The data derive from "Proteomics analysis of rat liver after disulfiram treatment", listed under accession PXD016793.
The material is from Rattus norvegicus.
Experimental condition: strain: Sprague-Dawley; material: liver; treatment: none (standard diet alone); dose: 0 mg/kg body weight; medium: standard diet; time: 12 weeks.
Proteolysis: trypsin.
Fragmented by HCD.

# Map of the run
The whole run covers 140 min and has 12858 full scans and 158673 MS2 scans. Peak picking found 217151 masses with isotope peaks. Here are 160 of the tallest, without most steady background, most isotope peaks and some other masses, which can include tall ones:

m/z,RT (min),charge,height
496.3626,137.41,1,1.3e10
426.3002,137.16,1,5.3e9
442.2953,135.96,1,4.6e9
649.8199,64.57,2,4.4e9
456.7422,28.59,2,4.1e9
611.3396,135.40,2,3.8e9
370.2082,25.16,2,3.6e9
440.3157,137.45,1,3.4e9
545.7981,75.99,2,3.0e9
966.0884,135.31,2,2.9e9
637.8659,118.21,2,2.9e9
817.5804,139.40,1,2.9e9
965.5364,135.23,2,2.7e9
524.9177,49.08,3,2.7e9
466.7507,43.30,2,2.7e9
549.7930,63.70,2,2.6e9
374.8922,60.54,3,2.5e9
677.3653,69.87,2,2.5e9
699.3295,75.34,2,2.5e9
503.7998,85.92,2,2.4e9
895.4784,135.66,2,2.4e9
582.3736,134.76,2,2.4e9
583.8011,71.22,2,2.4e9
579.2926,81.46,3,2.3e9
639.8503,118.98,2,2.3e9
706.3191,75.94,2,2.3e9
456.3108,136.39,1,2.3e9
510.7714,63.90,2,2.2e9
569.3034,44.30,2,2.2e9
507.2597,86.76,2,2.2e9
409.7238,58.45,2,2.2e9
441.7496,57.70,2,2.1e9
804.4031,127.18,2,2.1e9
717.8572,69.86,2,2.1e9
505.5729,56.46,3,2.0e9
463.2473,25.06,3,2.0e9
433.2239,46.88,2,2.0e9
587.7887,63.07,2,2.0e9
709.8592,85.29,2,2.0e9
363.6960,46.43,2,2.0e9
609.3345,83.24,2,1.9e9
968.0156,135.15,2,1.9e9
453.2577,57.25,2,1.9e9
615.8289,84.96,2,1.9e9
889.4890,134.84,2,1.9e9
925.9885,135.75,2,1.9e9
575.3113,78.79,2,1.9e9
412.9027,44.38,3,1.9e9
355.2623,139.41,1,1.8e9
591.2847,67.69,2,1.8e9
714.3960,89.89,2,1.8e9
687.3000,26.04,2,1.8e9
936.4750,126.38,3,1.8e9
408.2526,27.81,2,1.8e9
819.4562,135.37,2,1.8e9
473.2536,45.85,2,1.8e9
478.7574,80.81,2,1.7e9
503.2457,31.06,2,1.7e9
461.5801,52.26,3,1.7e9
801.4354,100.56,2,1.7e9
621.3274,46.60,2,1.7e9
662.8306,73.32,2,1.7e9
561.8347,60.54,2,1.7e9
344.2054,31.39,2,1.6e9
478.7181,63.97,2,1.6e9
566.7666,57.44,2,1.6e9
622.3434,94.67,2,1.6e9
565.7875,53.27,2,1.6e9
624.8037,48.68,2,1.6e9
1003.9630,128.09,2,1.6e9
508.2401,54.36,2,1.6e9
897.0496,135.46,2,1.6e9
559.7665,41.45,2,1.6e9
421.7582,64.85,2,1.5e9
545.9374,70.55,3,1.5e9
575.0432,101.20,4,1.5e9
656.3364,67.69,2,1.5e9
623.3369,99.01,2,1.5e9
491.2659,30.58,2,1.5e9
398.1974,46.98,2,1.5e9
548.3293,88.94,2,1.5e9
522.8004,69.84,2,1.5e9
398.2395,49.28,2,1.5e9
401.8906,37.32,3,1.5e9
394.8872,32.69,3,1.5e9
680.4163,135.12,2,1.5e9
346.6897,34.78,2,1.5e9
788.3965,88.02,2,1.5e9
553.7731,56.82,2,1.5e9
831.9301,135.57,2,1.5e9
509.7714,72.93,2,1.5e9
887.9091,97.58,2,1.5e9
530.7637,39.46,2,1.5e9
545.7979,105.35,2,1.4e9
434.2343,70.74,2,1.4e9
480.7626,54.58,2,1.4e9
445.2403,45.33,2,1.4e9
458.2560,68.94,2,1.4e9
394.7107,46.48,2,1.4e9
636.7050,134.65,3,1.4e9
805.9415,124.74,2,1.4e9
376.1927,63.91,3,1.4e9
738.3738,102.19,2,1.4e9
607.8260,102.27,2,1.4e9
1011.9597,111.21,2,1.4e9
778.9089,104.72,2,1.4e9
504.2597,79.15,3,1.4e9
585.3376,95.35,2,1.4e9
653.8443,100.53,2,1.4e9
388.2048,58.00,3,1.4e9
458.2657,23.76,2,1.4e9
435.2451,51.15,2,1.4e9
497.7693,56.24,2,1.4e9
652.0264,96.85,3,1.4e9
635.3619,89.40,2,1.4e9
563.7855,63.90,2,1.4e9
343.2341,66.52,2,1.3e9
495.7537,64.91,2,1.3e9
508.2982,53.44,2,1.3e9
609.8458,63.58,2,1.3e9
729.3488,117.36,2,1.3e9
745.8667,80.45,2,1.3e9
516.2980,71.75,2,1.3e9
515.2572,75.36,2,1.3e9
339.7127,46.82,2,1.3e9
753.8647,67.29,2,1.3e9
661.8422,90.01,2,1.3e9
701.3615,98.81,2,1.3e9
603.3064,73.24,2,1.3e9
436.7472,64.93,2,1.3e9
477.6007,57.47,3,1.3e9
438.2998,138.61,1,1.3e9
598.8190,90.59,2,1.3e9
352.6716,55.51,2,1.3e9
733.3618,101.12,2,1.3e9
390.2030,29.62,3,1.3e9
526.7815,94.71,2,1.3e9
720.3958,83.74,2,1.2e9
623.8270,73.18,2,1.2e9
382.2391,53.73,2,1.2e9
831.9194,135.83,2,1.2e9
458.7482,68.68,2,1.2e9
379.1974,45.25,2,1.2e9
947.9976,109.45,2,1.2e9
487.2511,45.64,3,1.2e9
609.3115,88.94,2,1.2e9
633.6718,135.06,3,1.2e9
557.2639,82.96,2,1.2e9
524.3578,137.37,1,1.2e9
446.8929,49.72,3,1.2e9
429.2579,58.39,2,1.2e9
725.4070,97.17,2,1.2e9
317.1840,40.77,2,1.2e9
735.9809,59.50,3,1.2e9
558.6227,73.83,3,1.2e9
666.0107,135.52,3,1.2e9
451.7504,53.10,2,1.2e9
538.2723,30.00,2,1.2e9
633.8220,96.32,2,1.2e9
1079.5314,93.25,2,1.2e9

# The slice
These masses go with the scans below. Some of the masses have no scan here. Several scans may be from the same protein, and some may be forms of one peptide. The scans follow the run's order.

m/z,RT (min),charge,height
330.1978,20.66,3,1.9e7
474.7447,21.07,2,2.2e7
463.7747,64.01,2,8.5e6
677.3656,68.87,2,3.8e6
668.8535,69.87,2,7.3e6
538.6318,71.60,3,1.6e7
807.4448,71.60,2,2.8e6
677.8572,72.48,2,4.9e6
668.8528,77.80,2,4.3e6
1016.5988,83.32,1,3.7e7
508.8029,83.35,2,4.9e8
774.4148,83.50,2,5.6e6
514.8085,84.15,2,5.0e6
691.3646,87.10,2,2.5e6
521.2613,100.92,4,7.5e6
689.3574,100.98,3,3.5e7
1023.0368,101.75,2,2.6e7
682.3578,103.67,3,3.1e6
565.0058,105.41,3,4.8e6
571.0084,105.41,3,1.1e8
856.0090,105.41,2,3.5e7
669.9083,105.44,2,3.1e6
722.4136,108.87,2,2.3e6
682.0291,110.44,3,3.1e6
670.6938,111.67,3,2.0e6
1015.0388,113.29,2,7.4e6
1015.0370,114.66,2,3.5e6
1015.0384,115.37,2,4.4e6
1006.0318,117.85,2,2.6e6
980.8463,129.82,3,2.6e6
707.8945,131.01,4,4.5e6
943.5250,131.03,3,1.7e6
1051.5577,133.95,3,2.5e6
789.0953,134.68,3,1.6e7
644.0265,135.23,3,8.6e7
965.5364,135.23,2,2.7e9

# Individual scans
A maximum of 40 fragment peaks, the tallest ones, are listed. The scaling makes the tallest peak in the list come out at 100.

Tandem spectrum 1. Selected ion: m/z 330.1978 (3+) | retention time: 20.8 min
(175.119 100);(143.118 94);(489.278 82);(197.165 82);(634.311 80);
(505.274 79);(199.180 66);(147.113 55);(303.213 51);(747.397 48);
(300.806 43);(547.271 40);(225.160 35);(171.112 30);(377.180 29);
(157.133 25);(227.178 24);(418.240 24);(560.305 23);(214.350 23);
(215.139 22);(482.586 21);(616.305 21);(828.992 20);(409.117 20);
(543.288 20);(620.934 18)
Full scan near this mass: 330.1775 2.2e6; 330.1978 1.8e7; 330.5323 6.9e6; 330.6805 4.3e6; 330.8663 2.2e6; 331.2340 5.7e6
Top candidate: KILESDRK
How sure: 99%
From: Carbamoyl-phosphate synthase [ammonia], mitochondrial (Cps1, P07756)
Fragment ions: 634.311 = y5 | 505.274 = y4 | 147.113 = y1 | 303.213 = y2 | 747.397 = y6 | 225.160 = b2-NH3 | 418.240 = y3 | 616.305 = y5-H2O

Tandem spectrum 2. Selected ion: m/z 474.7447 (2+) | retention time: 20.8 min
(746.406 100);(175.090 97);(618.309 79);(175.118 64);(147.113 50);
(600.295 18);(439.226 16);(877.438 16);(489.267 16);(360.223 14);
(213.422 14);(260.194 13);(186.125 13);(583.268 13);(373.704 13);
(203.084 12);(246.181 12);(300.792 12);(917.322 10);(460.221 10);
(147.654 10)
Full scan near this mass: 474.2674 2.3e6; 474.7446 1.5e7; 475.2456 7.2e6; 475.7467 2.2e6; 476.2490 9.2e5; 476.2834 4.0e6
Top candidate: AMKEENVK
How sure: 99%
From: Carbamoyl-phosphate synthase [ammonia], mitochondrial (Cps1, P07756)
Fragment ions: 746.406 = y6 | 175.090 = a2 | 618.309 = y5 | 147.113 = y1 | 600.295 = y5-H2O | 439.226 = y7²⁺ | 877.438 = y7 | 489.267 = y4 | 360.223 = y3 | 373.704 = y6²⁺ | 203.084 = b2 | 246.181 = y2 | 460.221 = b4

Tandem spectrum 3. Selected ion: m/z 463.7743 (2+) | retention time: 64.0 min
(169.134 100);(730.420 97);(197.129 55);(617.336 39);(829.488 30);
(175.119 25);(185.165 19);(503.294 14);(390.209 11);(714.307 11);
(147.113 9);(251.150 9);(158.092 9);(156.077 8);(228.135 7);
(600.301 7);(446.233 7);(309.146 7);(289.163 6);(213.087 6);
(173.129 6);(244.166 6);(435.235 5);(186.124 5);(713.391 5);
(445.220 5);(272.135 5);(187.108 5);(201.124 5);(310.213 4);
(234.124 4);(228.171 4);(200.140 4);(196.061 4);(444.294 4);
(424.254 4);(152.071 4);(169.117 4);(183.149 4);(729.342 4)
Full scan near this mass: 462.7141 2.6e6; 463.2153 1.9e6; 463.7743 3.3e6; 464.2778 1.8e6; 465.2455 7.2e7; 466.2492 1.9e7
Top candidate: PVLNITNR
How sure: 99%
From: Carbamoyl-phosphate synthase [ammonia], mitochondrial (Cps1, P07756)
Fragment ions: 169.134 = a2 | 730.420 = y6 | 197.129 = b2 | 617.336 = y5 | 829.488 = y7 | 175.119 = y1 | 503.294 = y4 | 390.209 = y3 | 158.092 = y1-NH3 | 228.135 = int LN | 289.163 = y2 | 713.391 = y6-NH3 | 272.135 = y2-NH3 | 310.213 = b3 | 200.140 = int LN-CO | 424.254 = b4

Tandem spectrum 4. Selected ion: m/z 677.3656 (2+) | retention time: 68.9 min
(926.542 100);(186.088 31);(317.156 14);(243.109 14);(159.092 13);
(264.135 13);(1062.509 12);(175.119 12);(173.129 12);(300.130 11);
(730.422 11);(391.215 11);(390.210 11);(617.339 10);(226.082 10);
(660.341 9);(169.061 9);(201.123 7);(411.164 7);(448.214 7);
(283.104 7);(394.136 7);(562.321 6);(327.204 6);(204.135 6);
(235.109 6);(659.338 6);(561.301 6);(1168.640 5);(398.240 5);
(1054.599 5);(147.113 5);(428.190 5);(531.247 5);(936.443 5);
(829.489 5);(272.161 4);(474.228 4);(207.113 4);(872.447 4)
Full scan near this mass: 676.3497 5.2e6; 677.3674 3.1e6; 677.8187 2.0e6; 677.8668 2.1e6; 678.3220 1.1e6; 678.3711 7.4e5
Relative to scan 3, this peptide measures about 427.18 Da heavier. Recurring here: that scan's y1, y3, y5, y6 and y7.
Top candidate: GQNQPVLNITNR
How sure: 99%
From: Carbamoyl-phosphate synthase [ammonia], mitochondrial (Cps1, P07756)
Fragment ions: 926.542 = y8 | 186.088 = b2 | 243.109 = int QN | 175.119 = y1 | 300.130 = b3 | 730.422 = y6 | 390.210 = y3 | 617.339 = y5 | 169.061 = b2-NH3 | 411.164 = b4-NH3 | 283.104 = b3-NH3 | 327.204 = int VLN | 1168.640 = y10 | 1054.599 = y9 | 428.190 = b4 | 829.489 = y7

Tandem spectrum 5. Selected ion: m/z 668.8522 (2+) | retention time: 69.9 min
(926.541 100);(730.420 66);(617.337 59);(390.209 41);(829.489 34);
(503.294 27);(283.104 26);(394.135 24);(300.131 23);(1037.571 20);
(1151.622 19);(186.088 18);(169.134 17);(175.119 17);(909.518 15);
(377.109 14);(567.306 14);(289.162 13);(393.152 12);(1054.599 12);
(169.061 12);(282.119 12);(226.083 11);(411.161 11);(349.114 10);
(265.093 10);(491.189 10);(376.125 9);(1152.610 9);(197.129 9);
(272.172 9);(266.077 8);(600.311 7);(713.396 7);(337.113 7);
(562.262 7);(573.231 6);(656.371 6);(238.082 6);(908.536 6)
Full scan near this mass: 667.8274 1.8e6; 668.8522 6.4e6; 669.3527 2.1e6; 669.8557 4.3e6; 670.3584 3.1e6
Against scan 4, the neutral mass is about 17.03 Da lighter. Recurring here: scan 4's b2, y1, y3, y5, y6, y7, y8 and y9. Moved by the same mass: scan 4's b3 to 283.104, b4 to 411.161, y10 to 1151.622.
Top candidate: GQN[Ammonia-loss]QPVLNITNR
How sure: 70%
From: Carbamoyl-phosphate synthase [ammonia], mitochondrial (Cps1, P07756), if the peptide is right
Fragment ions: 926.541 = y8 | 730.420 = y6 | 617.337 = y5 | 390.209 = y3 | 829.489 = y7 | 503.294 = y4 | 283.104 = b3 | 394.135 = b4-NH3 | 1037.571 = y9-NH3 | 1151.622 = y10 | 186.088 = b2 | 169.134 = int PV-CO | 175.119 = y1 | 909.518 = y8-NH3 | 567.306 = y10-H2O²⁺ | 289.162 = y2 | 393.152 = b4-H2O | 1054.599 = y9 | 169.061 = b2-NH3 | 226.083 = int QN[Ammonia-loss] | 411.161 = b4 | 265.093 = b3-H2O | 491.189 = b5-NH3 | 197.129 = int PV | 266.077 = b3-NH3 | 600.311 = y5-NH3 | 713.396 = y6-NH3 | 908.536 = y8-H2O

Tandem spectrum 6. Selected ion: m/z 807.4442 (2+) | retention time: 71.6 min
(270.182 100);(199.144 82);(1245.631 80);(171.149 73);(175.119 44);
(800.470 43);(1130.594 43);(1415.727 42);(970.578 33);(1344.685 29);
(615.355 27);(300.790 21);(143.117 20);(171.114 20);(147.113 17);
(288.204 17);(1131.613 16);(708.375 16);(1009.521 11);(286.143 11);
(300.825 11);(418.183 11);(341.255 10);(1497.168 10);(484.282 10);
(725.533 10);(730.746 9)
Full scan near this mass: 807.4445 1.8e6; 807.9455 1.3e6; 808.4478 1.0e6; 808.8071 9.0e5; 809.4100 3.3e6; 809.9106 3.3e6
Top candidate: VVAVDC[Carbamidomethyl]GIK[Carbamidomethyl]NNVIR
How sure: 90%
From: Carbamoyl-phosphate synthase [ammonia], mitochondrial (Cps1, P07756)
Fragment ions: 270.182 = b3 | 199.144 = b2 | 1245.631 = y10 | 171.149 = a2 | 175.119 = y1 | 800.470 = y6 | 1130.594 = y9 | 1415.727 = y12 | 970.578 = y8 | 1344.685 = y11 | 615.355 = y5 | 143.117 = int VA-CO | 171.114 = int VA | 288.204 = y2 | 708.375 = y12²⁺ | 484.282 = b5

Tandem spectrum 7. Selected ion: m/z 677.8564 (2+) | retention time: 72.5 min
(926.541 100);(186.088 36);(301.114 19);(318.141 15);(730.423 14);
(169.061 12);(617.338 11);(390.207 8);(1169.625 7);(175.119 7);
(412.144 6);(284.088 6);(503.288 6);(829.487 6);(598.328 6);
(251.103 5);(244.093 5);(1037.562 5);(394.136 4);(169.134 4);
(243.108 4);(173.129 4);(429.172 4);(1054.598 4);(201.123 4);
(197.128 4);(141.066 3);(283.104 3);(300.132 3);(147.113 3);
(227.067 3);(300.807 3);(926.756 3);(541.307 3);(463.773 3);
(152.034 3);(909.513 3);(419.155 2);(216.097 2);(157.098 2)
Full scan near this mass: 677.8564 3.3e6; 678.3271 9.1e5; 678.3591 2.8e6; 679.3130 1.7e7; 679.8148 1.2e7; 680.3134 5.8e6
Relative to scan 4, the neutral mass is about 0.98 Da heavier. Recurring here: scan 4's b2, y1, y3, y5, y6, y7, y8 and y9. Moved by the same mass: that scan's b3 to 301.114, b4 to 429.172, y10 to 1169.625.
Top candidate: GQN[Deamidated]QPVLNITNR
How sure: 99%
From: Carbamoyl-phosphate synthase [ammonia], mitochondrial (Cps1, P07756)
Fragment ions: 926.541 = y8 | 186.088 = b2 | 301.114 = b3 | 730.423 = y6 | 169.061 = b2-NH3 | 617.338 = y5 | 390.207 = y3 | 1169.625 = y10 | 175.119 = y1 | 412.144 = b4-NH3 | 284.088 = b3-NH3 | 503.288 = y4 | 829.487 = y7 | 244.093 = int QN[Deamidated] | 1037.562 = y9-NH3 | 169.134 = int PV-CO | 429.172 = b4 | 1054.598 = y9 | 197.128 = int PV | 283.104 = b3-H2O | 463.773 = y8²⁺ | 909.513 = y8-NH3 | 216.097 = int TN

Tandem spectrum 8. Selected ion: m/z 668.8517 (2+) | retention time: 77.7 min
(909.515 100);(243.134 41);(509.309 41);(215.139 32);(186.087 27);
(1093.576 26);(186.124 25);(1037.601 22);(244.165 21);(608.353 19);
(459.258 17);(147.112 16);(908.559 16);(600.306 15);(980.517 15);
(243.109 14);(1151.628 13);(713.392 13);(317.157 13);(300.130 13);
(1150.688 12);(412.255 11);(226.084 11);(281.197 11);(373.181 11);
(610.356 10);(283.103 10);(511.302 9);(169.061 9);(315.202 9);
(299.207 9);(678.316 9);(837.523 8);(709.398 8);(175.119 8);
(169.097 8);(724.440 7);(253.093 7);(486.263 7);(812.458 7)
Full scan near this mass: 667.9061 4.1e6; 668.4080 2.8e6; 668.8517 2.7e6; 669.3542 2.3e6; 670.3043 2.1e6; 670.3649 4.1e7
Relative to scan 4, this peptide measures about 17.03 Da lighter. The peaks in common include that scan's b2, b3 and y1. Moved by the same mass: scan 4's y3 to 373.181, y5 to 600.306, y6 to 713.392, y7 to 812.458, y8 to 909.515.
Top candidate: GQNQPVLNITN[Ammonia-loss]R
How sure: 70%
From: Carbamoyl-phosphate synthase [ammonia], mitochondrial (Cps1, P07756), if the peptide is right
Fragment ions: 909.515 = y8 | 186.087 = b2 | 600.306 = y5 | 1151.628 = y10 | 713.392 = y6 | 300.130 = b3 | 373.181 = y3 | 283.103 = b3-NH3 | 169.061 = b2-NH3 | 175.119 = y1 | 486.263 = y4 | 812.458 = y7

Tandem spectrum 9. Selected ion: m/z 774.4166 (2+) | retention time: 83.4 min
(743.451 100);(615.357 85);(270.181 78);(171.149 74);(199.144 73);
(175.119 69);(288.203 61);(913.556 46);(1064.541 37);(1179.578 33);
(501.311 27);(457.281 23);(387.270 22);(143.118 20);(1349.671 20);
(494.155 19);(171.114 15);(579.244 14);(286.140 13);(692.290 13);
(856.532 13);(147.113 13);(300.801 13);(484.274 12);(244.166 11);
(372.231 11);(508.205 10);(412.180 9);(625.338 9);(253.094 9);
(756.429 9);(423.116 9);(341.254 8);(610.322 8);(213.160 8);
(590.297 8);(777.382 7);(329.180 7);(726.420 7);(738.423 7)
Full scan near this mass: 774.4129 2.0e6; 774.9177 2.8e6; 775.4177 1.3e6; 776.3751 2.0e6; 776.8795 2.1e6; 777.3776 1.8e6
Compared with scan 6, this peptide measures about 66.06 Da lighter. Recurring here: scan 6's b2, b3, b5, y1, y2 and y5. Shifted by that mass: scan 6's y9 to 1064.541, y10 to 1179.578, y12 to 1349.671.
Top candidate: VVAVDC[Trioxidation]GIKNNVIR
How sure: 90%
From: Carbamoyl-phosphate synthase [ammonia], mitochondrial (Cps1, P07756)
Fragment ions: 743.451 = y6 | 615.357 = y5 | 270.181 = b3 | 171.149 = a2 | 199.144 = b2 | 175.119 = y1 | 288.203 = y2 | 913.556 = y8 | 1064.541 = y9 | 1179.578 = y10 | 501.311 = y4 | 457.281 = y8²⁺ | 387.270 = y3 | 143.118 = int VA-CO | 1349.671 = y12 | 171.114 = int VA | 286.140 = int AVD | 692.290 = b7 | 856.532 = y7 | 484.274 = b5 | 423.116 = int VDC[Trioxidation]G | 213.160 = int VI | 590.297 = y10²⁺ | 726.420 = y6-NH3

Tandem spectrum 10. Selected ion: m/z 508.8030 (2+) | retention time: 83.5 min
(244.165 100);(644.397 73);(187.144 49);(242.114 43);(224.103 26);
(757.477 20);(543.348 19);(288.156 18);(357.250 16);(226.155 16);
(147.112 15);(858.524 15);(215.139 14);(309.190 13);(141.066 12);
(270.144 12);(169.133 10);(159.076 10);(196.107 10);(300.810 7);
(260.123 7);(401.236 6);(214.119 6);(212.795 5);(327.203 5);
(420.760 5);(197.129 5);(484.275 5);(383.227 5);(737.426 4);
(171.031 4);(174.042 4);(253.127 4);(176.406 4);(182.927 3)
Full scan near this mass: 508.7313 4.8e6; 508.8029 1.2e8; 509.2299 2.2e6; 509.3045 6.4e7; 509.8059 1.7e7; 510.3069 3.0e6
Top candidate: GTTITSVLPK
How sure: 99%
From: Carbamoyl-phosphate synthase [ammonia], mitochondrial (Cps1, P07756)
Fragment ions: 244.165 = y2 | 644.397 = y6 | 187.144 = int TI-CO | 242.114 = b3-H2O | 757.477 = y7 | 543.348 = y5 | 288.156 = int TSV | 357.250 = y3 | 226.155 = y2-H2O | 147.112 = y1 | 858.524 = y8 | 215.139 = int TI | 141.066 = b2-H2O | 270.144 = int TSV-H2O | 159.076 = b2 | 260.123 = b3 | 401.236 = int ITSV | 420.760 = y8-H2O²⁺ | 197.129 = int TI-H2O

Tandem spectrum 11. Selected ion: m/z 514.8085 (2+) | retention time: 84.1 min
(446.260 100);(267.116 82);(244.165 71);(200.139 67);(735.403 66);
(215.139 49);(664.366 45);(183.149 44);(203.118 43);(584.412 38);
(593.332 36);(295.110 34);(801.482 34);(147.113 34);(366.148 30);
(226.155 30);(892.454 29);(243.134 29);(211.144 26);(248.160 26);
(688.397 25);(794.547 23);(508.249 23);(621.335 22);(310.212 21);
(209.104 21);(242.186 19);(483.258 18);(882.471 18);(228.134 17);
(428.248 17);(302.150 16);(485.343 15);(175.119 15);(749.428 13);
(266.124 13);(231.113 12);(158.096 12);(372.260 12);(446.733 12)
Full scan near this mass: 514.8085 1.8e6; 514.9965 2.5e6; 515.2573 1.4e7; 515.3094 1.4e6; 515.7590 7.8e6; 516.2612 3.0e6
Top candidate: NIITGLAAGAK
How sure: 50%
From: Carbamoyl-phosphate synthase [ammonia], mitochondrial (Cps1, P07756), if the peptide is right
Fragment ions: 200.139 = a2 | 801.482 = y9 | 147.113 = y1 | 688.397 = y8 | 228.134 = b2

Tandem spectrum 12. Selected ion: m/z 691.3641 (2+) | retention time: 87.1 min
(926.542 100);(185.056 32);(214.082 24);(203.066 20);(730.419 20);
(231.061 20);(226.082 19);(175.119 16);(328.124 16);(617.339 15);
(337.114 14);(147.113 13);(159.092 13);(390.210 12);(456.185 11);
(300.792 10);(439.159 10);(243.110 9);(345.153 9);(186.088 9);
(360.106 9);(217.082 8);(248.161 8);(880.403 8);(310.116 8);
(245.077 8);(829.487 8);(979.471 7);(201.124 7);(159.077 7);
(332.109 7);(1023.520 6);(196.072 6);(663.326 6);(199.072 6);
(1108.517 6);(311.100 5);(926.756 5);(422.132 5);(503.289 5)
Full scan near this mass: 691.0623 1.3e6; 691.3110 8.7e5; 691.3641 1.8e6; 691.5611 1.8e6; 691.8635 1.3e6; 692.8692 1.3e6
Relative to scan 4, the neutral mass is about 28.00 Da heavier. The peaks in common include scan 4's y1, y3, y5, y6, y7 and y8. Shifted by that mass: scan 4's b2 to 214.082, b3 to 328.124, b4 to 456.185.
Top candidate: [Formyl]-GQNQPVLNITNR
How sure: 75%
From: Carbamoyl-phosphate synthase [ammonia], mitochondrial (Cps1, P07756), if the peptide is right
Fragment ions: 926.542 = y8 | 214.082 = b2 | 730.419 = y6 | 175.119 = y1 | 328.124 = b3 | 617.339 = y5 | 390.210 = y3 | 456.185 = b4 | 439.159 = b4-NH3 | 243.110 = int QN | 186.088 = a2 | 310.116 = b3-H2O | 829.487 = y7 | 196.072 = b2-H2O | 311.100 = b3-NH3 | 503.289 = y4

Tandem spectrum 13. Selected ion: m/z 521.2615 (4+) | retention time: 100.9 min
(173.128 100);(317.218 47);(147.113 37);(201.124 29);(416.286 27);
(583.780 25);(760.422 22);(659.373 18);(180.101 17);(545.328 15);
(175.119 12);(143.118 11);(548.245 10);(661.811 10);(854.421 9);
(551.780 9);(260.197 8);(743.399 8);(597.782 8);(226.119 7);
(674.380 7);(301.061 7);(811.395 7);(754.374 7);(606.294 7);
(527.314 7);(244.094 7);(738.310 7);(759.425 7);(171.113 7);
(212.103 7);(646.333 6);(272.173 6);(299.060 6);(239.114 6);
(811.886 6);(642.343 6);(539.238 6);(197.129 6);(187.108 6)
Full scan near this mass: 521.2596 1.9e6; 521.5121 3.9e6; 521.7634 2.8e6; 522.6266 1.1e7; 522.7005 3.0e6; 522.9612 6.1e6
Top candidate: no confident match

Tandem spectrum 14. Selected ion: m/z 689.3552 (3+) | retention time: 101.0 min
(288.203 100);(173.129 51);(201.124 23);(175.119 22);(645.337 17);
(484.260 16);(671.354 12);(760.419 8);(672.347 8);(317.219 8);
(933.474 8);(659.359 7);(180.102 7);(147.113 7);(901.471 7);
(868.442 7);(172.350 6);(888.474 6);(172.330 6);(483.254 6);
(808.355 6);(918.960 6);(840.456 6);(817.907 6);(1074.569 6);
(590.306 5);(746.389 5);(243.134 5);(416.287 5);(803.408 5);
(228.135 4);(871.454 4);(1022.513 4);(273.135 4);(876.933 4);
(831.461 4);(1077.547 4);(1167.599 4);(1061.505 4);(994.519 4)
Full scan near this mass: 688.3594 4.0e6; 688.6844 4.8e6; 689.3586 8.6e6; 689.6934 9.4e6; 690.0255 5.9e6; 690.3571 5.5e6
Top candidate: not identified

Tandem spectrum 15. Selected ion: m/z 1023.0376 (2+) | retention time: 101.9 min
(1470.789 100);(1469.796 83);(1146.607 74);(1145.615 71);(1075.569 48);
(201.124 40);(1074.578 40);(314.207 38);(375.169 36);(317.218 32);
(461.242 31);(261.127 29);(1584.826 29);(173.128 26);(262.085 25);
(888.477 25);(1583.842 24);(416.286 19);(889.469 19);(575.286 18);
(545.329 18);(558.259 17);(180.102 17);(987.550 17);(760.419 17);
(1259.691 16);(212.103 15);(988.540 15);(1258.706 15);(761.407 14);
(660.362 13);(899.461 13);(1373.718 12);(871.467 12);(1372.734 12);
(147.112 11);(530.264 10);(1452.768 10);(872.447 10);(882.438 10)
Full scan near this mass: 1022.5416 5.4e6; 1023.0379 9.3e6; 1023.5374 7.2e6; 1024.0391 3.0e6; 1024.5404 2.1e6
Top candidate: TVLM[Oxidation]NPNIASVQTN[Deamidated]EVGLK
How sure: 70%
Close rivals: TVLM[Oxidation]NPNIASVQTNEVGLK isolated at M+1 25%
Either deamidation, or the instrument picked a heavier isotope.
From: Carbamoyl-phosphate synthase [ammonia], mitochondrial (Cps1, P07756)
Fragment ions, assuming the first: 1470.789 = y14 | 1146.607 = y11 | 1075.569 = y10 | 201.124 = b2 | 314.207 = b3 | 375.169 = int LM[Oxidation]N | 317.218 = y3 | 461.242 = b4 | 261.127 = int LM[Oxidation] | 1584.826 = y15 | 173.128 = a2 | 262.085 = int M[Oxidation]N | 416.286 = y4 | 889.469 = y8 | 575.286 = b5 | 545.329 = y5 | 558.259 = b5-NH3 | 1259.691 = y12 | 212.103 = int NP | 988.540 = y9 | 761.407 = y7 | 660.362 = y6 | 899.461 = b8 | 1373.718 = y13 | 871.467 = y8-H2O | 147.112 = y1 | 1452.768 = y14-H2O | 872.447 = y8-NH3 | 882.438 = b8-NH3

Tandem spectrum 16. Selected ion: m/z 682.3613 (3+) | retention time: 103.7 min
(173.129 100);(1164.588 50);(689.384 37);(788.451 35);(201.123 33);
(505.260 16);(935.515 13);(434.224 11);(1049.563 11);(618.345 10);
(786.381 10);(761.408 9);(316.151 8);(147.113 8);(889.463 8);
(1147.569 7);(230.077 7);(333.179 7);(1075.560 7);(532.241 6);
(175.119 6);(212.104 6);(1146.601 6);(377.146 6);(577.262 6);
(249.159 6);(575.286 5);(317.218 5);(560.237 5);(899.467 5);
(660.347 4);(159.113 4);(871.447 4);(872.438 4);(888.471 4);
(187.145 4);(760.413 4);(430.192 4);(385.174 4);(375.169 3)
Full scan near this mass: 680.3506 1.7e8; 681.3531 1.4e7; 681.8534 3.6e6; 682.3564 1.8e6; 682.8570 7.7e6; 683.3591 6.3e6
Top candidate: TVLM[Oxidation]NPNIASVQTN[Deamidated]EVGLK
How sure: 95%
From: Carbamoyl-phosphate synthase [ammonia], mitochondrial (Cps1, P07756)
Fragment ions: 173.129 = a2 | 201.123 = b2 | 786.381 = b7 | 761.408 = y7 | 147.113 = y1 | 889.463 = y8 | 1075.560 = y10 | 212.104 = int NP | 1146.601 = y11 | 575.286 = b5 | 317.218 = y3 | 899.467 = b8 | 159.113 = y3²⁺ | 871.447 = y8-H2O | 872.438 = y8-NH3 | 375.169 = int LM[Oxidation]N

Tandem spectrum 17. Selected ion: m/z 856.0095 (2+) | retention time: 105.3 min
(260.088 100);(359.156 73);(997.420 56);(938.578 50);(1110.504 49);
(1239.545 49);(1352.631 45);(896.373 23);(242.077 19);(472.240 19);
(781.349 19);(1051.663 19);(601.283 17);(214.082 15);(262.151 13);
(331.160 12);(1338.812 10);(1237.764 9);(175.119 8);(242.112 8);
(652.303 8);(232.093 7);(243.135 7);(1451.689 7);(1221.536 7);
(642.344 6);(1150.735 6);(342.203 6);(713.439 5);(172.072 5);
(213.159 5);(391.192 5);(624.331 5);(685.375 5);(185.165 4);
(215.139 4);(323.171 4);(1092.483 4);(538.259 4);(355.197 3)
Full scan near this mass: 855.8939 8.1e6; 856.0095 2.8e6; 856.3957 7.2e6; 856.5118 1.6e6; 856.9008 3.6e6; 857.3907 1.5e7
Compared with scan 10, this peptide measures about 694.41 Da heavier. Shifted by that mass: that scan's y2 to 938.578 (y9 here), y3 to 1051.663 (y10 here), y5 to 1237.764 (y12 here), y6 to 1338.812 (y13 here).
Top candidate: GTTITSVLPKPALVASR
How sure: 99%
From: Carbamoyl-phosphate synthase [ammonia], mitochondrial (Cps1, P07756)
Fragment ions: 938.578 = y9 | 1051.663 = y10 | 262.151 = y2 | 1338.812 = y13 | 1237.764 = y12 | 175.119 = y1 | 242.112 = b3-H2O | 642.344 = b7-H2O | 1150.735 = y11 | 355.197 = b4-H2O

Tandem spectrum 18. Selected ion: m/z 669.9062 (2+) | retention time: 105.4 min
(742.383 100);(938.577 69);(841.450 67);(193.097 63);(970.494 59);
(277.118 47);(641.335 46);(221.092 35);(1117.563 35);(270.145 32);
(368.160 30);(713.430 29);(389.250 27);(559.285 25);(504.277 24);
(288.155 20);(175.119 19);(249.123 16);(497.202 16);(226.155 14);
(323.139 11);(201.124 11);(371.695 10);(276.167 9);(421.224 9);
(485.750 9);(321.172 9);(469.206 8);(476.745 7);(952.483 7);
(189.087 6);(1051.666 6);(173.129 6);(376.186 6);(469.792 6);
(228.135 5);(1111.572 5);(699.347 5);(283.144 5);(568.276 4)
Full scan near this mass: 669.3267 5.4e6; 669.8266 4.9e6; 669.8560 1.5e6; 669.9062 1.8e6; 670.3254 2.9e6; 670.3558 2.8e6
Relative to scan 17, this peptide measures about 372.21 Da lighter. The two peak together, so the shorter may have broken off the longer in the ion source. The peaks in common include that scan's y1, y9 and y10.
Top candidate: TSVLPKPALVASR
How sure: 80%
From: Carbamoyl-phosphate synthase [ammonia], mitochondrial (Cps1, P07756), if the peptide is right
Fragment ions: 938.577 = y9 | 270.145 = b3-H2O | 713.430 = y7 | 288.155 = b3 | 175.119 = y1 | 189.087 = b2 | 1051.666 = y10 | 469.792 = y9²⁺

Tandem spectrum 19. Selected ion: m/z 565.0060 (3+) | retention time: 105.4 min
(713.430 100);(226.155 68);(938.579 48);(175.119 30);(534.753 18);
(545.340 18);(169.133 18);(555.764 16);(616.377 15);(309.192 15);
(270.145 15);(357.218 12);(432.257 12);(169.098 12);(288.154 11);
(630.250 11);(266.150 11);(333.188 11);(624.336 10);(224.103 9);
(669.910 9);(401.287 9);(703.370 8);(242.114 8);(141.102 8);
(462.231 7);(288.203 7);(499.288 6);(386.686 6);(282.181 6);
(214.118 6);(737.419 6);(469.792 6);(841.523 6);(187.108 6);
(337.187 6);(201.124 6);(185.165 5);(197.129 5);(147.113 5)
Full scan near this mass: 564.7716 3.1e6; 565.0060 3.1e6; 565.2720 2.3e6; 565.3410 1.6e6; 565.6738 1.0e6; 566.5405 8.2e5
Top candidate: GT[Dehydrated]TITSVLPKPALVASR
How sure: 50%
Close rivals: GTT[Dehydrated]ITSVLPKPALVASR 40%
The peaks do not settle the modification site.
From: Carbamoyl-phosphate synthase [ammonia], mitochondrial (Cps1, P07756)
Fragment ions, assuming the first: 713.430 = y7 | 226.155 = int PK | 938.579 = y9 | 175.119 = y1 | 545.340 = y5 | 616.377 = y6 | 270.145 = int TSV-H2O | 357.218 = y7²⁺ | 432.257 = y4 | 169.098 = int PA | 288.154 = int TSV | 333.188 = y3 | 624.336 = b7-H2O | 224.103 = b3-H2O | 669.910 = y13²⁺ | 242.114 = b3 | 141.102 = int PA-CO | 282.181 = int PAL | 214.118 = a3 | 737.419 = b8-H2O | 469.792 = y9²⁺ | 841.523 = y8 | 187.108 = int SV | 337.187 = b4-H2O

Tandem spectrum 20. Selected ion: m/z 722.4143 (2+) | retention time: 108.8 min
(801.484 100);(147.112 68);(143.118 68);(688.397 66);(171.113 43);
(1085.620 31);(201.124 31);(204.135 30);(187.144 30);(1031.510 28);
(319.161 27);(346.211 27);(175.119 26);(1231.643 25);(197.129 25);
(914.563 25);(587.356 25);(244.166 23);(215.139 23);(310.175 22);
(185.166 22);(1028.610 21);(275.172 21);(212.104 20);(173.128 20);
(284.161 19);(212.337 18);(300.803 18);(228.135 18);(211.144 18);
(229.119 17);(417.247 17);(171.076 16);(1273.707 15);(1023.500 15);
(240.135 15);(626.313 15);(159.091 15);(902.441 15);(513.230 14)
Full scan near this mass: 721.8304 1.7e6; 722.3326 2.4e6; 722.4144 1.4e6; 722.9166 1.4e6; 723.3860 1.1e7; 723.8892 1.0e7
Top candidate: GISTGNIITGLAAGAK
How sure: 99%
From: Carbamoyl-phosphate synthase [ammonia], mitochondrial (Cps1, P07756)
Fragment ions: 801.484 = y9 | 147.112 = y1 | 143.118 = a2 | 688.397 = y8 | 171.113 = b2 | 1085.620 = y12 | 201.124 = y2-NH3 | 187.144 = int IT-CO | 346.211 = y4 | 197.129 = int IT-H2O | 914.563 = y10 | 587.356 = y7 | 215.139 = int IT | 1028.610 = y11 | 275.172 = y3 | 228.135 = int NI | 417.247 = y5 | 1273.707 = y14 | 240.135 = b3-H2O | 626.313 = b7-NH3 | 513.230 = b6-NH3

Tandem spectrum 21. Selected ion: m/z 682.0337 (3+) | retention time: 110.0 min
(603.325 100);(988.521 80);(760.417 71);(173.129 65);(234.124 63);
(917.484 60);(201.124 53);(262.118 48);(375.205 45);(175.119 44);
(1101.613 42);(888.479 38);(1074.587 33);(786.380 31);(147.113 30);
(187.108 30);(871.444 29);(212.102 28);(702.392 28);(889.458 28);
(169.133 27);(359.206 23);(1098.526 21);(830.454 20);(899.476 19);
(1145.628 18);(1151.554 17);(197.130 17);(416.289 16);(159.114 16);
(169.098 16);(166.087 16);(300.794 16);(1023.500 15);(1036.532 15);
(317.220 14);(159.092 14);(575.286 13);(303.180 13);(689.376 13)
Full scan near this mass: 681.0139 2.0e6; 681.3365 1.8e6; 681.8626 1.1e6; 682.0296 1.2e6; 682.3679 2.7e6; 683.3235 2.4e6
Relative to scan 16, this peptide measures about 0.98 Da lighter. Shared peaks include scan 16's b2, b5, b7, b8, y1, y3 and y3²⁺. Moved by the same mass: that scan's y7 to 760.417, y8 to 888.479, y10 to 1074.587, y11 to 1145.628.
Top candidate: TVLM[Oxidation]NPNIASVQTNEVGLK
How sure: 90%
From: Carbamoyl-phosphate synthase [ammonia], mitochondrial (Cps1, P07756)
Fragment ions: 760.417 = y7 | 173.129 = a2 | 201.124 = b2 | 888.479 = y8 | 1074.587 = y10 | 786.380 = b7 | 147.113 = y1 | 871.444 = y8-NH3 | 899.476 = b8 | 1145.628 = y11 | 416.289 = y4 | 159.114 = y3²⁺ | 317.220 = y3 | 575.286 = b5

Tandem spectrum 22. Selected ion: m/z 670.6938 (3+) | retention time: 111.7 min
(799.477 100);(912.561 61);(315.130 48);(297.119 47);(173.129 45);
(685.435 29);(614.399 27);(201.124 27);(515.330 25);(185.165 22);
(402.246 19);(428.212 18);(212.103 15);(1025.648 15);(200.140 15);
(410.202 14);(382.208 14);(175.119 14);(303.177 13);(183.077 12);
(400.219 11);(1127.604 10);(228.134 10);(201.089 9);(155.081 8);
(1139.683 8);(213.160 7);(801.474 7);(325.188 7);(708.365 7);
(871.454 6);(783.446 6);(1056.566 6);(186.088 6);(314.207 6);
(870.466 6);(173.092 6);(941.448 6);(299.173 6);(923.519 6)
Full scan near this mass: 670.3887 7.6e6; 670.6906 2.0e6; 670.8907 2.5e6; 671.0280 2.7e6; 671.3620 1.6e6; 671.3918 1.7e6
Top candidate: TVLMNPNIAS[Dehydrated]VQTNEVGLK
How sure: 30%
Close rivals: TVLMNPNIASVQT[Dehydrated]NEVGLK 5%
The peaks do not settle the modification site.
From: Carbamoyl-phosphate synthase [ammonia], mitochondrial (Cps1, P07756), if the peptide is right
Fragment ions, assuming the first: 173.129 = a2 | 201.124 = b2 | 1127.604 = y11 | 871.454 = y8-NH3 | 1056.566 = y10 | 314.207 = b3 | 870.466 = y8-H2O

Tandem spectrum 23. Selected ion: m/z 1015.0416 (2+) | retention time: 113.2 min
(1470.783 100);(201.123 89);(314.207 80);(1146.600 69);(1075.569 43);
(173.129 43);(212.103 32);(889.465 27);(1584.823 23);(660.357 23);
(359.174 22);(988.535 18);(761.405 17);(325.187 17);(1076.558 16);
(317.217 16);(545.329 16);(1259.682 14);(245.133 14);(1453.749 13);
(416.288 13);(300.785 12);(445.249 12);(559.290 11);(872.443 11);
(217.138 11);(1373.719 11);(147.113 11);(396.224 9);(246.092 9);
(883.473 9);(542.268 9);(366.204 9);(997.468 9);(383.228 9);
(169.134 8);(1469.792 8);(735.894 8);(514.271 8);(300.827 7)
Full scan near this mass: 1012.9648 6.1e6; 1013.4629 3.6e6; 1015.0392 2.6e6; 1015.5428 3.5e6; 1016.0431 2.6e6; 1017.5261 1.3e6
Relative to scan 16, this peptide measures about 15.99 Da lighter. Recurring here: that scan's b2, y1, y3, y7, y8, y10 and y11. Moved by the same mass: that scan's b5 to 559.290, b8 to 883.473.
Top candidate: TVLMNPNIASVQTN[Deamidated]EVGLK
How sure: 99%
From: Carbamoyl-phosphate synthase [ammonia], mitochondrial (Cps1, P07756)
Fragment ions: 1470.783 = y14 | 201.123 = b2 | 314.207 = b3 | 1146.600 = y11 | 1075.569 = y10 | 173.129 = a2 | 212.103 = int NP | 889.465 = y8 | 1584.823 = y15 | 660.357 = y6 | 359.174 = int LMN | 988.535 = y9 | 761.405 = y7 | 325.187 = int PNI | 317.217 = y3 | 545.329 = y5 | 1259.682 = y12 | 245.133 = int LM | 1453.749 = y14-NH3 | 416.288 = y4 | 445.249 = b4 | 559.290 = b5 | 872.443 = y8-NH3 | 217.138 = int LM-CO | 1373.719 = y13 | 147.113 = y1 | 396.224 = int PNIA | 246.092 = int MN | 883.473 = b8 | 542.268 = b5-NH3 | 735.894 = y14²⁺

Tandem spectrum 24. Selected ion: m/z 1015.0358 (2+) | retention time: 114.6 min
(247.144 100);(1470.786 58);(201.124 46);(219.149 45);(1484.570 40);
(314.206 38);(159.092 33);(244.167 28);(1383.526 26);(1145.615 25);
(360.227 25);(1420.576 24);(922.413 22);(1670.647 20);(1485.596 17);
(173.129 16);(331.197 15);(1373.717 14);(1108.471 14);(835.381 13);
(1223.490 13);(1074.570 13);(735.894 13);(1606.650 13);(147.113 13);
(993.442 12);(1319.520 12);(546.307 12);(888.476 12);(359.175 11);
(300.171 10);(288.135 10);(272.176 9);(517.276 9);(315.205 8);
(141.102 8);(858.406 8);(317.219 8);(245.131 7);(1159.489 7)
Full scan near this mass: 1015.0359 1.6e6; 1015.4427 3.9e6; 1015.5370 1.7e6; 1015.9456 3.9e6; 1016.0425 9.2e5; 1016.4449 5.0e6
The same precursor as scan 23. A modification may sit on another residue here, which would move the fragments between the two sites. Shared peaks include scan 23's b2, b3, y1, y3, y13, y14 and y14²⁺.
Top candidate: TVLMNPN[Deamidated]IASVQTNEVGLK
How sure: 98%
From: Carbamoyl-phosphate synthase [ammonia], mitochondrial (Cps1, P07756)
Fragment ions: 1470.786 = y14 | 201.124 = b2 | 314.206 = b3 | 1145.615 = y11 | 173.129 = a2 | 1373.717 = y13 | 1074.570 = y10 | 735.894 = y14²⁺ | 147.113 = y1 | 888.476 = y8 | 359.175 = int LMN | 317.219 = y3

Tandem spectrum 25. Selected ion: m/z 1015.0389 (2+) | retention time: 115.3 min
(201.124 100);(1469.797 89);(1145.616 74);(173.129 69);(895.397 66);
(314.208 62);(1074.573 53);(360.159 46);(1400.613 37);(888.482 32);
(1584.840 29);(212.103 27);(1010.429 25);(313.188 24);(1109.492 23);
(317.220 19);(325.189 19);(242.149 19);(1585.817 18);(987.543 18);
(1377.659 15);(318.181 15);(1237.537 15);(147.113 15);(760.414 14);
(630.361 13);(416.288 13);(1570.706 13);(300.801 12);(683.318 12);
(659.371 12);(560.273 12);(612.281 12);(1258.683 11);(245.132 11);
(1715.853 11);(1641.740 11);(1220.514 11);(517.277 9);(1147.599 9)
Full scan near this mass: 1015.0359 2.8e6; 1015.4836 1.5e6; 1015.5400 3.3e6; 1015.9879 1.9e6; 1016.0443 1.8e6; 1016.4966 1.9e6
The same precursor as scan 23, but 2 min later. A modification may sit on another residue here, which would move the fragments between the two sites. The peaks in common include that scan's b2, b3, y1, y3, y4 and y15.
Top candidate: TVLMN[Deamidated]PNIASVQTNEVGLK
How sure: 99%
From: Carbamoyl-phosphate synthase [ammonia], mitochondrial (Cps1, P07756)
Fragment ions: 201.124 = b2 | 1469.797 = y14 | 1145.616 = y11 | 173.129 = a2 | 314.208 = b3 | 1074.573 = y10 | 360.159 = int LMN[Deamidated] | 888.482 = y8 | 1584.840 = y15 | 212.103 = int PN | 317.220 = y3 | 325.189 = int PNI | 987.543 = y9 | 147.113 = y1 | 760.414 = y7 | 416.288 = y4 | 659.371 = y6 | 560.273 = b5 | 1258.683 = y12 | 245.132 = int LM | 1715.853 = y16

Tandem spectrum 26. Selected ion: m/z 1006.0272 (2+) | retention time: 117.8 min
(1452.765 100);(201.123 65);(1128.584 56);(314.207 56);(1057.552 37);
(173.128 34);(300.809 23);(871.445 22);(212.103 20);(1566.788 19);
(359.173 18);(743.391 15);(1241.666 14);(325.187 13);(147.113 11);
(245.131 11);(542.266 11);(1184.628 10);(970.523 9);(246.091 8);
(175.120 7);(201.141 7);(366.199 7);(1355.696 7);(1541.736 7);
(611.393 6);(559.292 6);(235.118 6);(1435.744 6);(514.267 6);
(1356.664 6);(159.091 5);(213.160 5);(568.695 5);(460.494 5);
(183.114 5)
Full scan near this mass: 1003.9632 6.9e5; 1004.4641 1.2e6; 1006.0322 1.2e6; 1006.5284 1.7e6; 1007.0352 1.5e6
Compared with scan 24, this peptide measures about 18.02 Da lighter. Shared peaks include scan 24's b2, b3 and y1. Shifted by that mass: that scan's y13 to 1355.696, y14 to 1452.765.
Top candidate: TVLMNPNIASVQTN[Ammonia-loss]EVGLK
How sure: 65%
From: Carbamoyl-phosphate synthase [ammonia], mitochondrial (Cps1, P07756), if the peptide is right
Fragment ions: 1452.765 = y14 | 201.123 = b2 | 1128.584 = y11 | 314.207 = b3 | 1057.552 = y10 | 173.128 = a2 | 871.445 = y8 | 212.103 = int NP | 1566.788 = y15 | 359.173 = int LMN | 743.391 = y7 | 1241.666 = y12 | 325.187 = int PNI | 147.113 = y1 | 245.131 = int LM | 542.266 = b5-NH3 | 970.523 = y9 | 246.091 = int MN | 1355.696 = y13 | 559.292 = b5 | 1435.744 = y14-NH3 | 213.160 = int VL | 183.114 = b2-H2O

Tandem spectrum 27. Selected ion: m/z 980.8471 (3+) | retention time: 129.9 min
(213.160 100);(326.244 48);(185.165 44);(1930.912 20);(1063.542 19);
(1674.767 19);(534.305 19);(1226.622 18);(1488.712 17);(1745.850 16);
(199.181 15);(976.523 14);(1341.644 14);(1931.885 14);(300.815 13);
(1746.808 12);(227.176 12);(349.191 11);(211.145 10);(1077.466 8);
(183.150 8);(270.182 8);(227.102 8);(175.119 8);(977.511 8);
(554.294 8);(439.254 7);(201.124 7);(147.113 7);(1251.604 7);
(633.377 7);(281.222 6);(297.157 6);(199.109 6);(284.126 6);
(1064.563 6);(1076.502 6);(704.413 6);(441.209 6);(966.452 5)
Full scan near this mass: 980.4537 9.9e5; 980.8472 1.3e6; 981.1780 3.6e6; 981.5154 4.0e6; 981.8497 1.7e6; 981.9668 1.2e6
Top candidate: VLILGSGGLSIGQAGEFDYSGSQAVK[Carbamidomethyl]AMK
How sure: 90%
From: Carbamoyl-phosphate synthase [ammonia], mitochondrial (Cps1, P07756)
Fragment ions: 213.160 = b2 | 326.244 = b3 | 185.165 = a2 | 1930.912 = y18 | 1063.542 = y10 | 1674.767 = y15 | 534.305 = y4 | 1226.622 = y11 | 1488.712 = y13 | 199.181 = int LI-CO | 976.523 = y9 | 1341.644 = y12 | 227.176 = int LI | 349.191 = y3 | 201.124 = int LS | 147.113 = y1 | 1251.604 = y25²⁺ | 633.377 = y5 | 704.413 = y6

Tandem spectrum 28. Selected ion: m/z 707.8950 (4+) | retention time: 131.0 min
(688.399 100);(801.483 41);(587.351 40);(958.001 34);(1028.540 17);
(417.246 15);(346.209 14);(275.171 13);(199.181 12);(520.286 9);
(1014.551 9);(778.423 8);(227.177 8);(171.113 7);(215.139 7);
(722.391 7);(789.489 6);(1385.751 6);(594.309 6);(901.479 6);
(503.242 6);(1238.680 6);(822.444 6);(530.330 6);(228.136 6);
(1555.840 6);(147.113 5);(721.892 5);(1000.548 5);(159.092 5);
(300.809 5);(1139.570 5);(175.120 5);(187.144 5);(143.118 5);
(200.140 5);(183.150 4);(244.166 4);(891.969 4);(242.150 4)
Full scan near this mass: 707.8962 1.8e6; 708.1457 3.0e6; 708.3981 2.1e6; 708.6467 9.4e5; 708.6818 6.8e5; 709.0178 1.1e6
Top candidate: ILESDRK[Carbamidomethyl]EPLFGISTGNIITGLAAGAK
How sure: 35%
Close rivals: [Carbamidomethyl]-ILESDRKEPLFGISTGNIITGLAAGAK 25%
The peaks do not settle the modification site.
From: Carbamoyl-phosphate synthase [ammonia], mitochondrial (Cps1, P07756), if the peptide is right
Fragment ions, assuming the first: 688.399 = y8 | 801.483 = y9 | 587.351 = y7 | 958.001 = b17²⁺ | 1028.540 = b8 | 417.246 = y5 | 346.209 = y4 | 275.171 = y3 | 199.181 = a2 | 1014.551 = b18²⁺ | 778.423 = b13²⁺ | 227.177 = b2 | 171.113 = int GI | 215.139 = int IT | 722.391 = b12²⁺ isotope | 1385.751 = b11 | 1238.680 = b10 | 530.330 = y6 | 228.136 = int NI | 1555.840 = b13 | 147.113 = y1 | 721.892 = b12²⁺ | 1000.548 = a8 | 187.144 = int IT-CO | 143.118 = int GI-CO | 200.140 = y2-H2O | 891.969 = b16-H2O²⁺ | 242.150 = int GLA

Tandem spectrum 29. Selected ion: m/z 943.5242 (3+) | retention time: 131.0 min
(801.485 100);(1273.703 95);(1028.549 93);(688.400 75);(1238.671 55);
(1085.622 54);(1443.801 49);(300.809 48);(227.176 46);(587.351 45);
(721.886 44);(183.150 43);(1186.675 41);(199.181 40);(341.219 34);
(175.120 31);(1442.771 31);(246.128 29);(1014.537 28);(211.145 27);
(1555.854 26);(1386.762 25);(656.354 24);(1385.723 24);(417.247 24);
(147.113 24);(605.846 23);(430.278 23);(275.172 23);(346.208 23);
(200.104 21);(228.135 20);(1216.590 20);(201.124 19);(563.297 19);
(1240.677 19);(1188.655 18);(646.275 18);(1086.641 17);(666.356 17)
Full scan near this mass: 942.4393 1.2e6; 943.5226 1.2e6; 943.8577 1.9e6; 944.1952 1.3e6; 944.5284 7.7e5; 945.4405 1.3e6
Compared with scan 20, the neutral mass is about 1384.74 Da heavier. The peaks in common include that scan's y3, y4, y5, y7, y8, y9, y12 and y14. Shifted by that mass: that scan's b2 to 1555.854 (b13 here).
Top candidate: ILESDRK[Carbamidomethyl]EPLFGISTGNIITGLAAGAK
How sure: 55%
Close rivals: ILESDRKE[Carbamidomethyl]PLFGISTGNIITGLAAGAK 5%; ILE[Carbamidomethyl]SDRKEPLFGISTGNIITGLAAGAK 5%
The peaks do not settle the modification site.
From: Carbamoyl-phosphate synthase [ammonia], mitochondrial (Cps1, P07756), if the peptide is right
Fragment ions, assuming the first: 801.485 = y9 | 1273.703 = y14 | 1028.549 = b8 | 688.400 = y8 | 1238.671 = b10 | 1085.622 = y12 | 1443.801 = y16 | 227.176 = b2 | 587.351 = y7 | 721.886 = b12²⁺ | 183.150 = int PL-CO | 1186.675 = y13 | 199.181 = a2 | 341.219 = int NII | 1442.771 = b12 | 1014.537 = b18²⁺ | 211.145 = int PL | 1555.854 = b13 | 1385.723 = b11 | 417.247 = y5 | 147.113 = y1 | 275.172 = y3 | 346.208 = y4 | 200.104 = int AAG | 228.135 = int NI | 201.124 = y2-NH3 | 563.297 = b9²⁺

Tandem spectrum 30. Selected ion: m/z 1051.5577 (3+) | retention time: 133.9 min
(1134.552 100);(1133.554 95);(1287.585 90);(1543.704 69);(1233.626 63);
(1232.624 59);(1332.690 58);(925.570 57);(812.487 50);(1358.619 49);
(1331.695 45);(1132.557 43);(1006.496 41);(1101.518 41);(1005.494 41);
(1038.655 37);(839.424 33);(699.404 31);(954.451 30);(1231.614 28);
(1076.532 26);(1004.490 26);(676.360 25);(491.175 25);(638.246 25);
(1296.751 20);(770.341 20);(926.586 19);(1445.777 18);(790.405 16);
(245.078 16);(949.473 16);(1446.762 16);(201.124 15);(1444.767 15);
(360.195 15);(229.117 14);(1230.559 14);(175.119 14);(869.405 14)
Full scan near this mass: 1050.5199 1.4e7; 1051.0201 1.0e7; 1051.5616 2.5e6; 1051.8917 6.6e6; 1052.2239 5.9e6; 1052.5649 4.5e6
Top candidate: VEVSK[Carbamidomethyl]VLILGSGGLSIGQAGEFDYSGSQAVK
How sure: 35%
From: Carbamoyl-phosphate synthase [ammonia], mitochondrial (Cps1, P07756), if the peptide is right
Fragment ions: 1287.585 = y12 | 1543.704 = y15 | 925.570 = b8 | 812.487 = b7 | 1358.619 = y13 | 1101.518 = y10 | 1038.655 = b9 | 839.424 = y8 | 699.404 = b6 | 954.451 = y9 | 676.360 = y7 | 1296.751 = b13 | 201.124 = a2 | 229.117 = b2 | 1230.559 = y11

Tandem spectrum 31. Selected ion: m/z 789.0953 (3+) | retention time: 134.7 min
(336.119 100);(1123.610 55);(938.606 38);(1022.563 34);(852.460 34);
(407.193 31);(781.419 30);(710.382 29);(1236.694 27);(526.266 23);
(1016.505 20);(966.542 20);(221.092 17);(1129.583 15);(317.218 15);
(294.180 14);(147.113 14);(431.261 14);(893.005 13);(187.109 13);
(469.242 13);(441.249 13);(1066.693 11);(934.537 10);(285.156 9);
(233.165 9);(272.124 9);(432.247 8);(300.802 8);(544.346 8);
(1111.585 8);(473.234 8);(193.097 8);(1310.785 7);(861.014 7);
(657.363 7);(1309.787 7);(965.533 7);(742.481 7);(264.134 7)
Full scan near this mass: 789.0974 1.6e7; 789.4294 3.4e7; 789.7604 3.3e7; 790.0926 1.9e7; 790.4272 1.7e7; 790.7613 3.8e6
Top candidate: EPLFGISTGNIITGLAAGAK[Carbamidomethyl]SYK
How sure: 35%
From: Carbamoyl-phosphate synthase [ammonia], mitochondrial (Cps1, P07756), if the peptide is right
Fragment ions: 1123.610 = y11 | 1022.563 = y10 | 852.460 = y8 | 781.419 = y7 | 710.382 = y6 | 1236.694 = y12 | 526.266 = b5-H2O | 1016.505 = b10 | 1129.583 = b11 | 147.113 = y1 | 469.242 = b4-H2O | 285.156 = int GNI | 1111.585 = b11-H2O | 657.363 = b6 | 965.533 = y9

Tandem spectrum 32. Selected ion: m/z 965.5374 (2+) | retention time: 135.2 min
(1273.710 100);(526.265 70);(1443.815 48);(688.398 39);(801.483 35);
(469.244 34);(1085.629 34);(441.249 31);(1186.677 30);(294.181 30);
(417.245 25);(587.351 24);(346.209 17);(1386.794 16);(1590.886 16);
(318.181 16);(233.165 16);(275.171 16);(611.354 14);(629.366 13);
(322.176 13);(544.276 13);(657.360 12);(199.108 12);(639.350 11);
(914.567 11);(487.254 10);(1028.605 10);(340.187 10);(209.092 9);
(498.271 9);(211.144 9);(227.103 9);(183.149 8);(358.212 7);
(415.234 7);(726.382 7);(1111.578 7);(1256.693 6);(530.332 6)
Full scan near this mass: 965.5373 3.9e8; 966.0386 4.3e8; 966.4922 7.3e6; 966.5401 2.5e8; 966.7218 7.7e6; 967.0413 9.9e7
Compared with scan 20, the neutral mass is about 486.25 Da heavier. Recurring here: that scan's y5, y7, y8, y9, y10, y11, y12 and y14. Shifted by that mass: that scan's b2 to 657.360 (b6 here).
Top candidate: EPLFGISTGNIITGLAAGAK
How sure: 99%
From: Carbamoyl-phosphate synthase [ammonia], mitochondrial (Cps1, P07756)
Fragment ions: 1273.710 = y14 | 526.265 = b5-H2O | 1443.815 = y16 | 688.398 = y8 | 801.483 = y9 | 469.244 = b4-H2O | 1085.629 = y12 | 1186.677 = y13 | 417.245 = y5 | 587.351 = y7 | 346.209 = y4 | 1386.794 = y15 | 1590.886 = y17 | 318.181 = int LFG | 275.171 = y3 | 629.366 = a6 | 322.176 = b3-H2O | 544.276 = b5 | 657.360 = b6 | 199.108 = a2 | 639.350 = b6-H2O | 914.567 = y10 | 487.254 = b4 | 1028.605 = y11 | 340.187 = b3 | 209.092 = b2-H2O | 211.144 = int PL | 227.103 = b2 | 183.149 = int PL-CO | 358.212 = int PLF | 415.234 = int PLFG | 726.382 = b7-H2O | 1111.578 = b11-H2O | 1256.693 = y14-NH3 | 530.332 = y6

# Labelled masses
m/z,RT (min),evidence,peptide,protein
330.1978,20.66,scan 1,KILESDRK,Cps1
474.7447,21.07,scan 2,AMKEENVK,Cps1
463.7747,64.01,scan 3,PVLNITNR,Cps1
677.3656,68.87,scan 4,GQNQPVLNITNR,Cps1
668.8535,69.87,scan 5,GQN[Ammonia-loss]QPVLNITNR (uncertain),"Cps1, if the peptide is right"
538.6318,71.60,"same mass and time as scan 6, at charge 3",VVAVDC[Carbamidomethyl]GIK[Carbamidomethyl]NNVIR,Cps1
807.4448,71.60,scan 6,VVAVDC[Carbamidomethyl]GIK[Carbamidomethyl]NNVIR,Cps1
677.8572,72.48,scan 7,GQN[Deamidated]QPVLNITNR,Cps1
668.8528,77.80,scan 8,GQNQPVLNITN[Ammonia-loss]R (uncertain),"Cps1, if the peptide is right"
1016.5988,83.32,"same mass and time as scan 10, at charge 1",GTTITSVLPK,Cps1
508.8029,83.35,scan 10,GTTITSVLPK,Cps1
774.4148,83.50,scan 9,VVAVDC[Trioxidation]GIKNNVIR,Cps1
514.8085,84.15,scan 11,NIITGLAAGAK (only a guess),"Cps1, if the peptide is right"
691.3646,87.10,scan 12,[Formyl]-GQNQPVLNITNR (uncertain),"Cps1, if the peptide is right"
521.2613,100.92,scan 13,unassigned,-
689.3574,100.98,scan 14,unassigned,-
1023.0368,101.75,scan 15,TVLM[Oxidation]NPNIASVQTN[Deamidated]EVGLK (uncertain),Cps1
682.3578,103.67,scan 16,TVLM[Oxidation]NPNIASVQTN[Deamidated]EVGLK,Cps1
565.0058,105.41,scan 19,GT[Dehydrated]TITSVLPKPALVASR (site uncertain),Cps1
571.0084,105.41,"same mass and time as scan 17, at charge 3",GTTITSVLPKPALVASR,Cps1
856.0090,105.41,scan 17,GTTITSVLPKPALVASR,Cps1
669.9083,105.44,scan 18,TSVLPKPALVASR (uncertain),"Cps1, if the peptide is right"
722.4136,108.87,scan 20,GISTGNIITGLAAGAK,Cps1
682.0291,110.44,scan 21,TVLM[Oxidation]NPNIASVQTNEVGLK,Cps1
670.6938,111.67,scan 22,TVLMNPNIAS[Dehydrated]VQTNEVGLK (only a guess),"Cps1, if the peptide is right"
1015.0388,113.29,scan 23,TVLMNPNIASVQTN[Deamidated]EVGLK,Cps1
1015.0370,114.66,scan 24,TVLMNPN[Deamidated]IASVQTNEVGLK,Cps1
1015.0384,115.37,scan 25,TVLMN[Deamidated]PNIASVQTNEVGLK,Cps1
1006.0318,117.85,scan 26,TVLMNPNIASVQTN[Ammonia-loss]EVGLK (uncertain),"Cps1, if the peptide is right"
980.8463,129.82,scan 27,VLILGSGGLSIGQAGEFDYSGSQAVK[Carbamidomethyl]AMK,Cps1
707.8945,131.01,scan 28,ILESDRK[Carbamidomethyl]EPLFGISTGNIITGLAAGAK (only a guess),"Cps1, if the peptide is right"
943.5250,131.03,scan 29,ILESDRK[Carbamidomethyl]EPLFGISTGNIITGLAAGAK (uncertain),"Cps1, if the peptide is right"
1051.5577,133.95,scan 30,VEVSK[Carbamidomethyl]VLILGSGGLSIGQAGEFDYSGSQAVK (only a guess),"Cps1, if the peptide is right"
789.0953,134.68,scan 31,EPLFGISTGNIITGLAAGAK[Carbamidomethyl]SYK (only a guess),"Cps1, if the peptide is right"
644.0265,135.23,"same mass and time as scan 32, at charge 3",EPLFGISTGNIITGLAAGAK,Cps1
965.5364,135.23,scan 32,EPLFGISTGNIITGLAAGAK,Cps1

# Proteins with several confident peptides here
- Scans 1, 2, 3, 4, 6, 7, 9, 10, 15, 16, 17, 19, 20, 21, 23, 24, 25, 27 and 32: 11 peptides of Carbamoyl-phosphate synthase [ammonia], mitochondrial (Cps1, P07756). These scans cover residues 220-233, 280-307, 317-328, 403-419 and 425-477 of its 1500 residues. Scans 5, 8, 11, 12, 18, 22, 26, 28, 29, 30 and 31 may belong here too.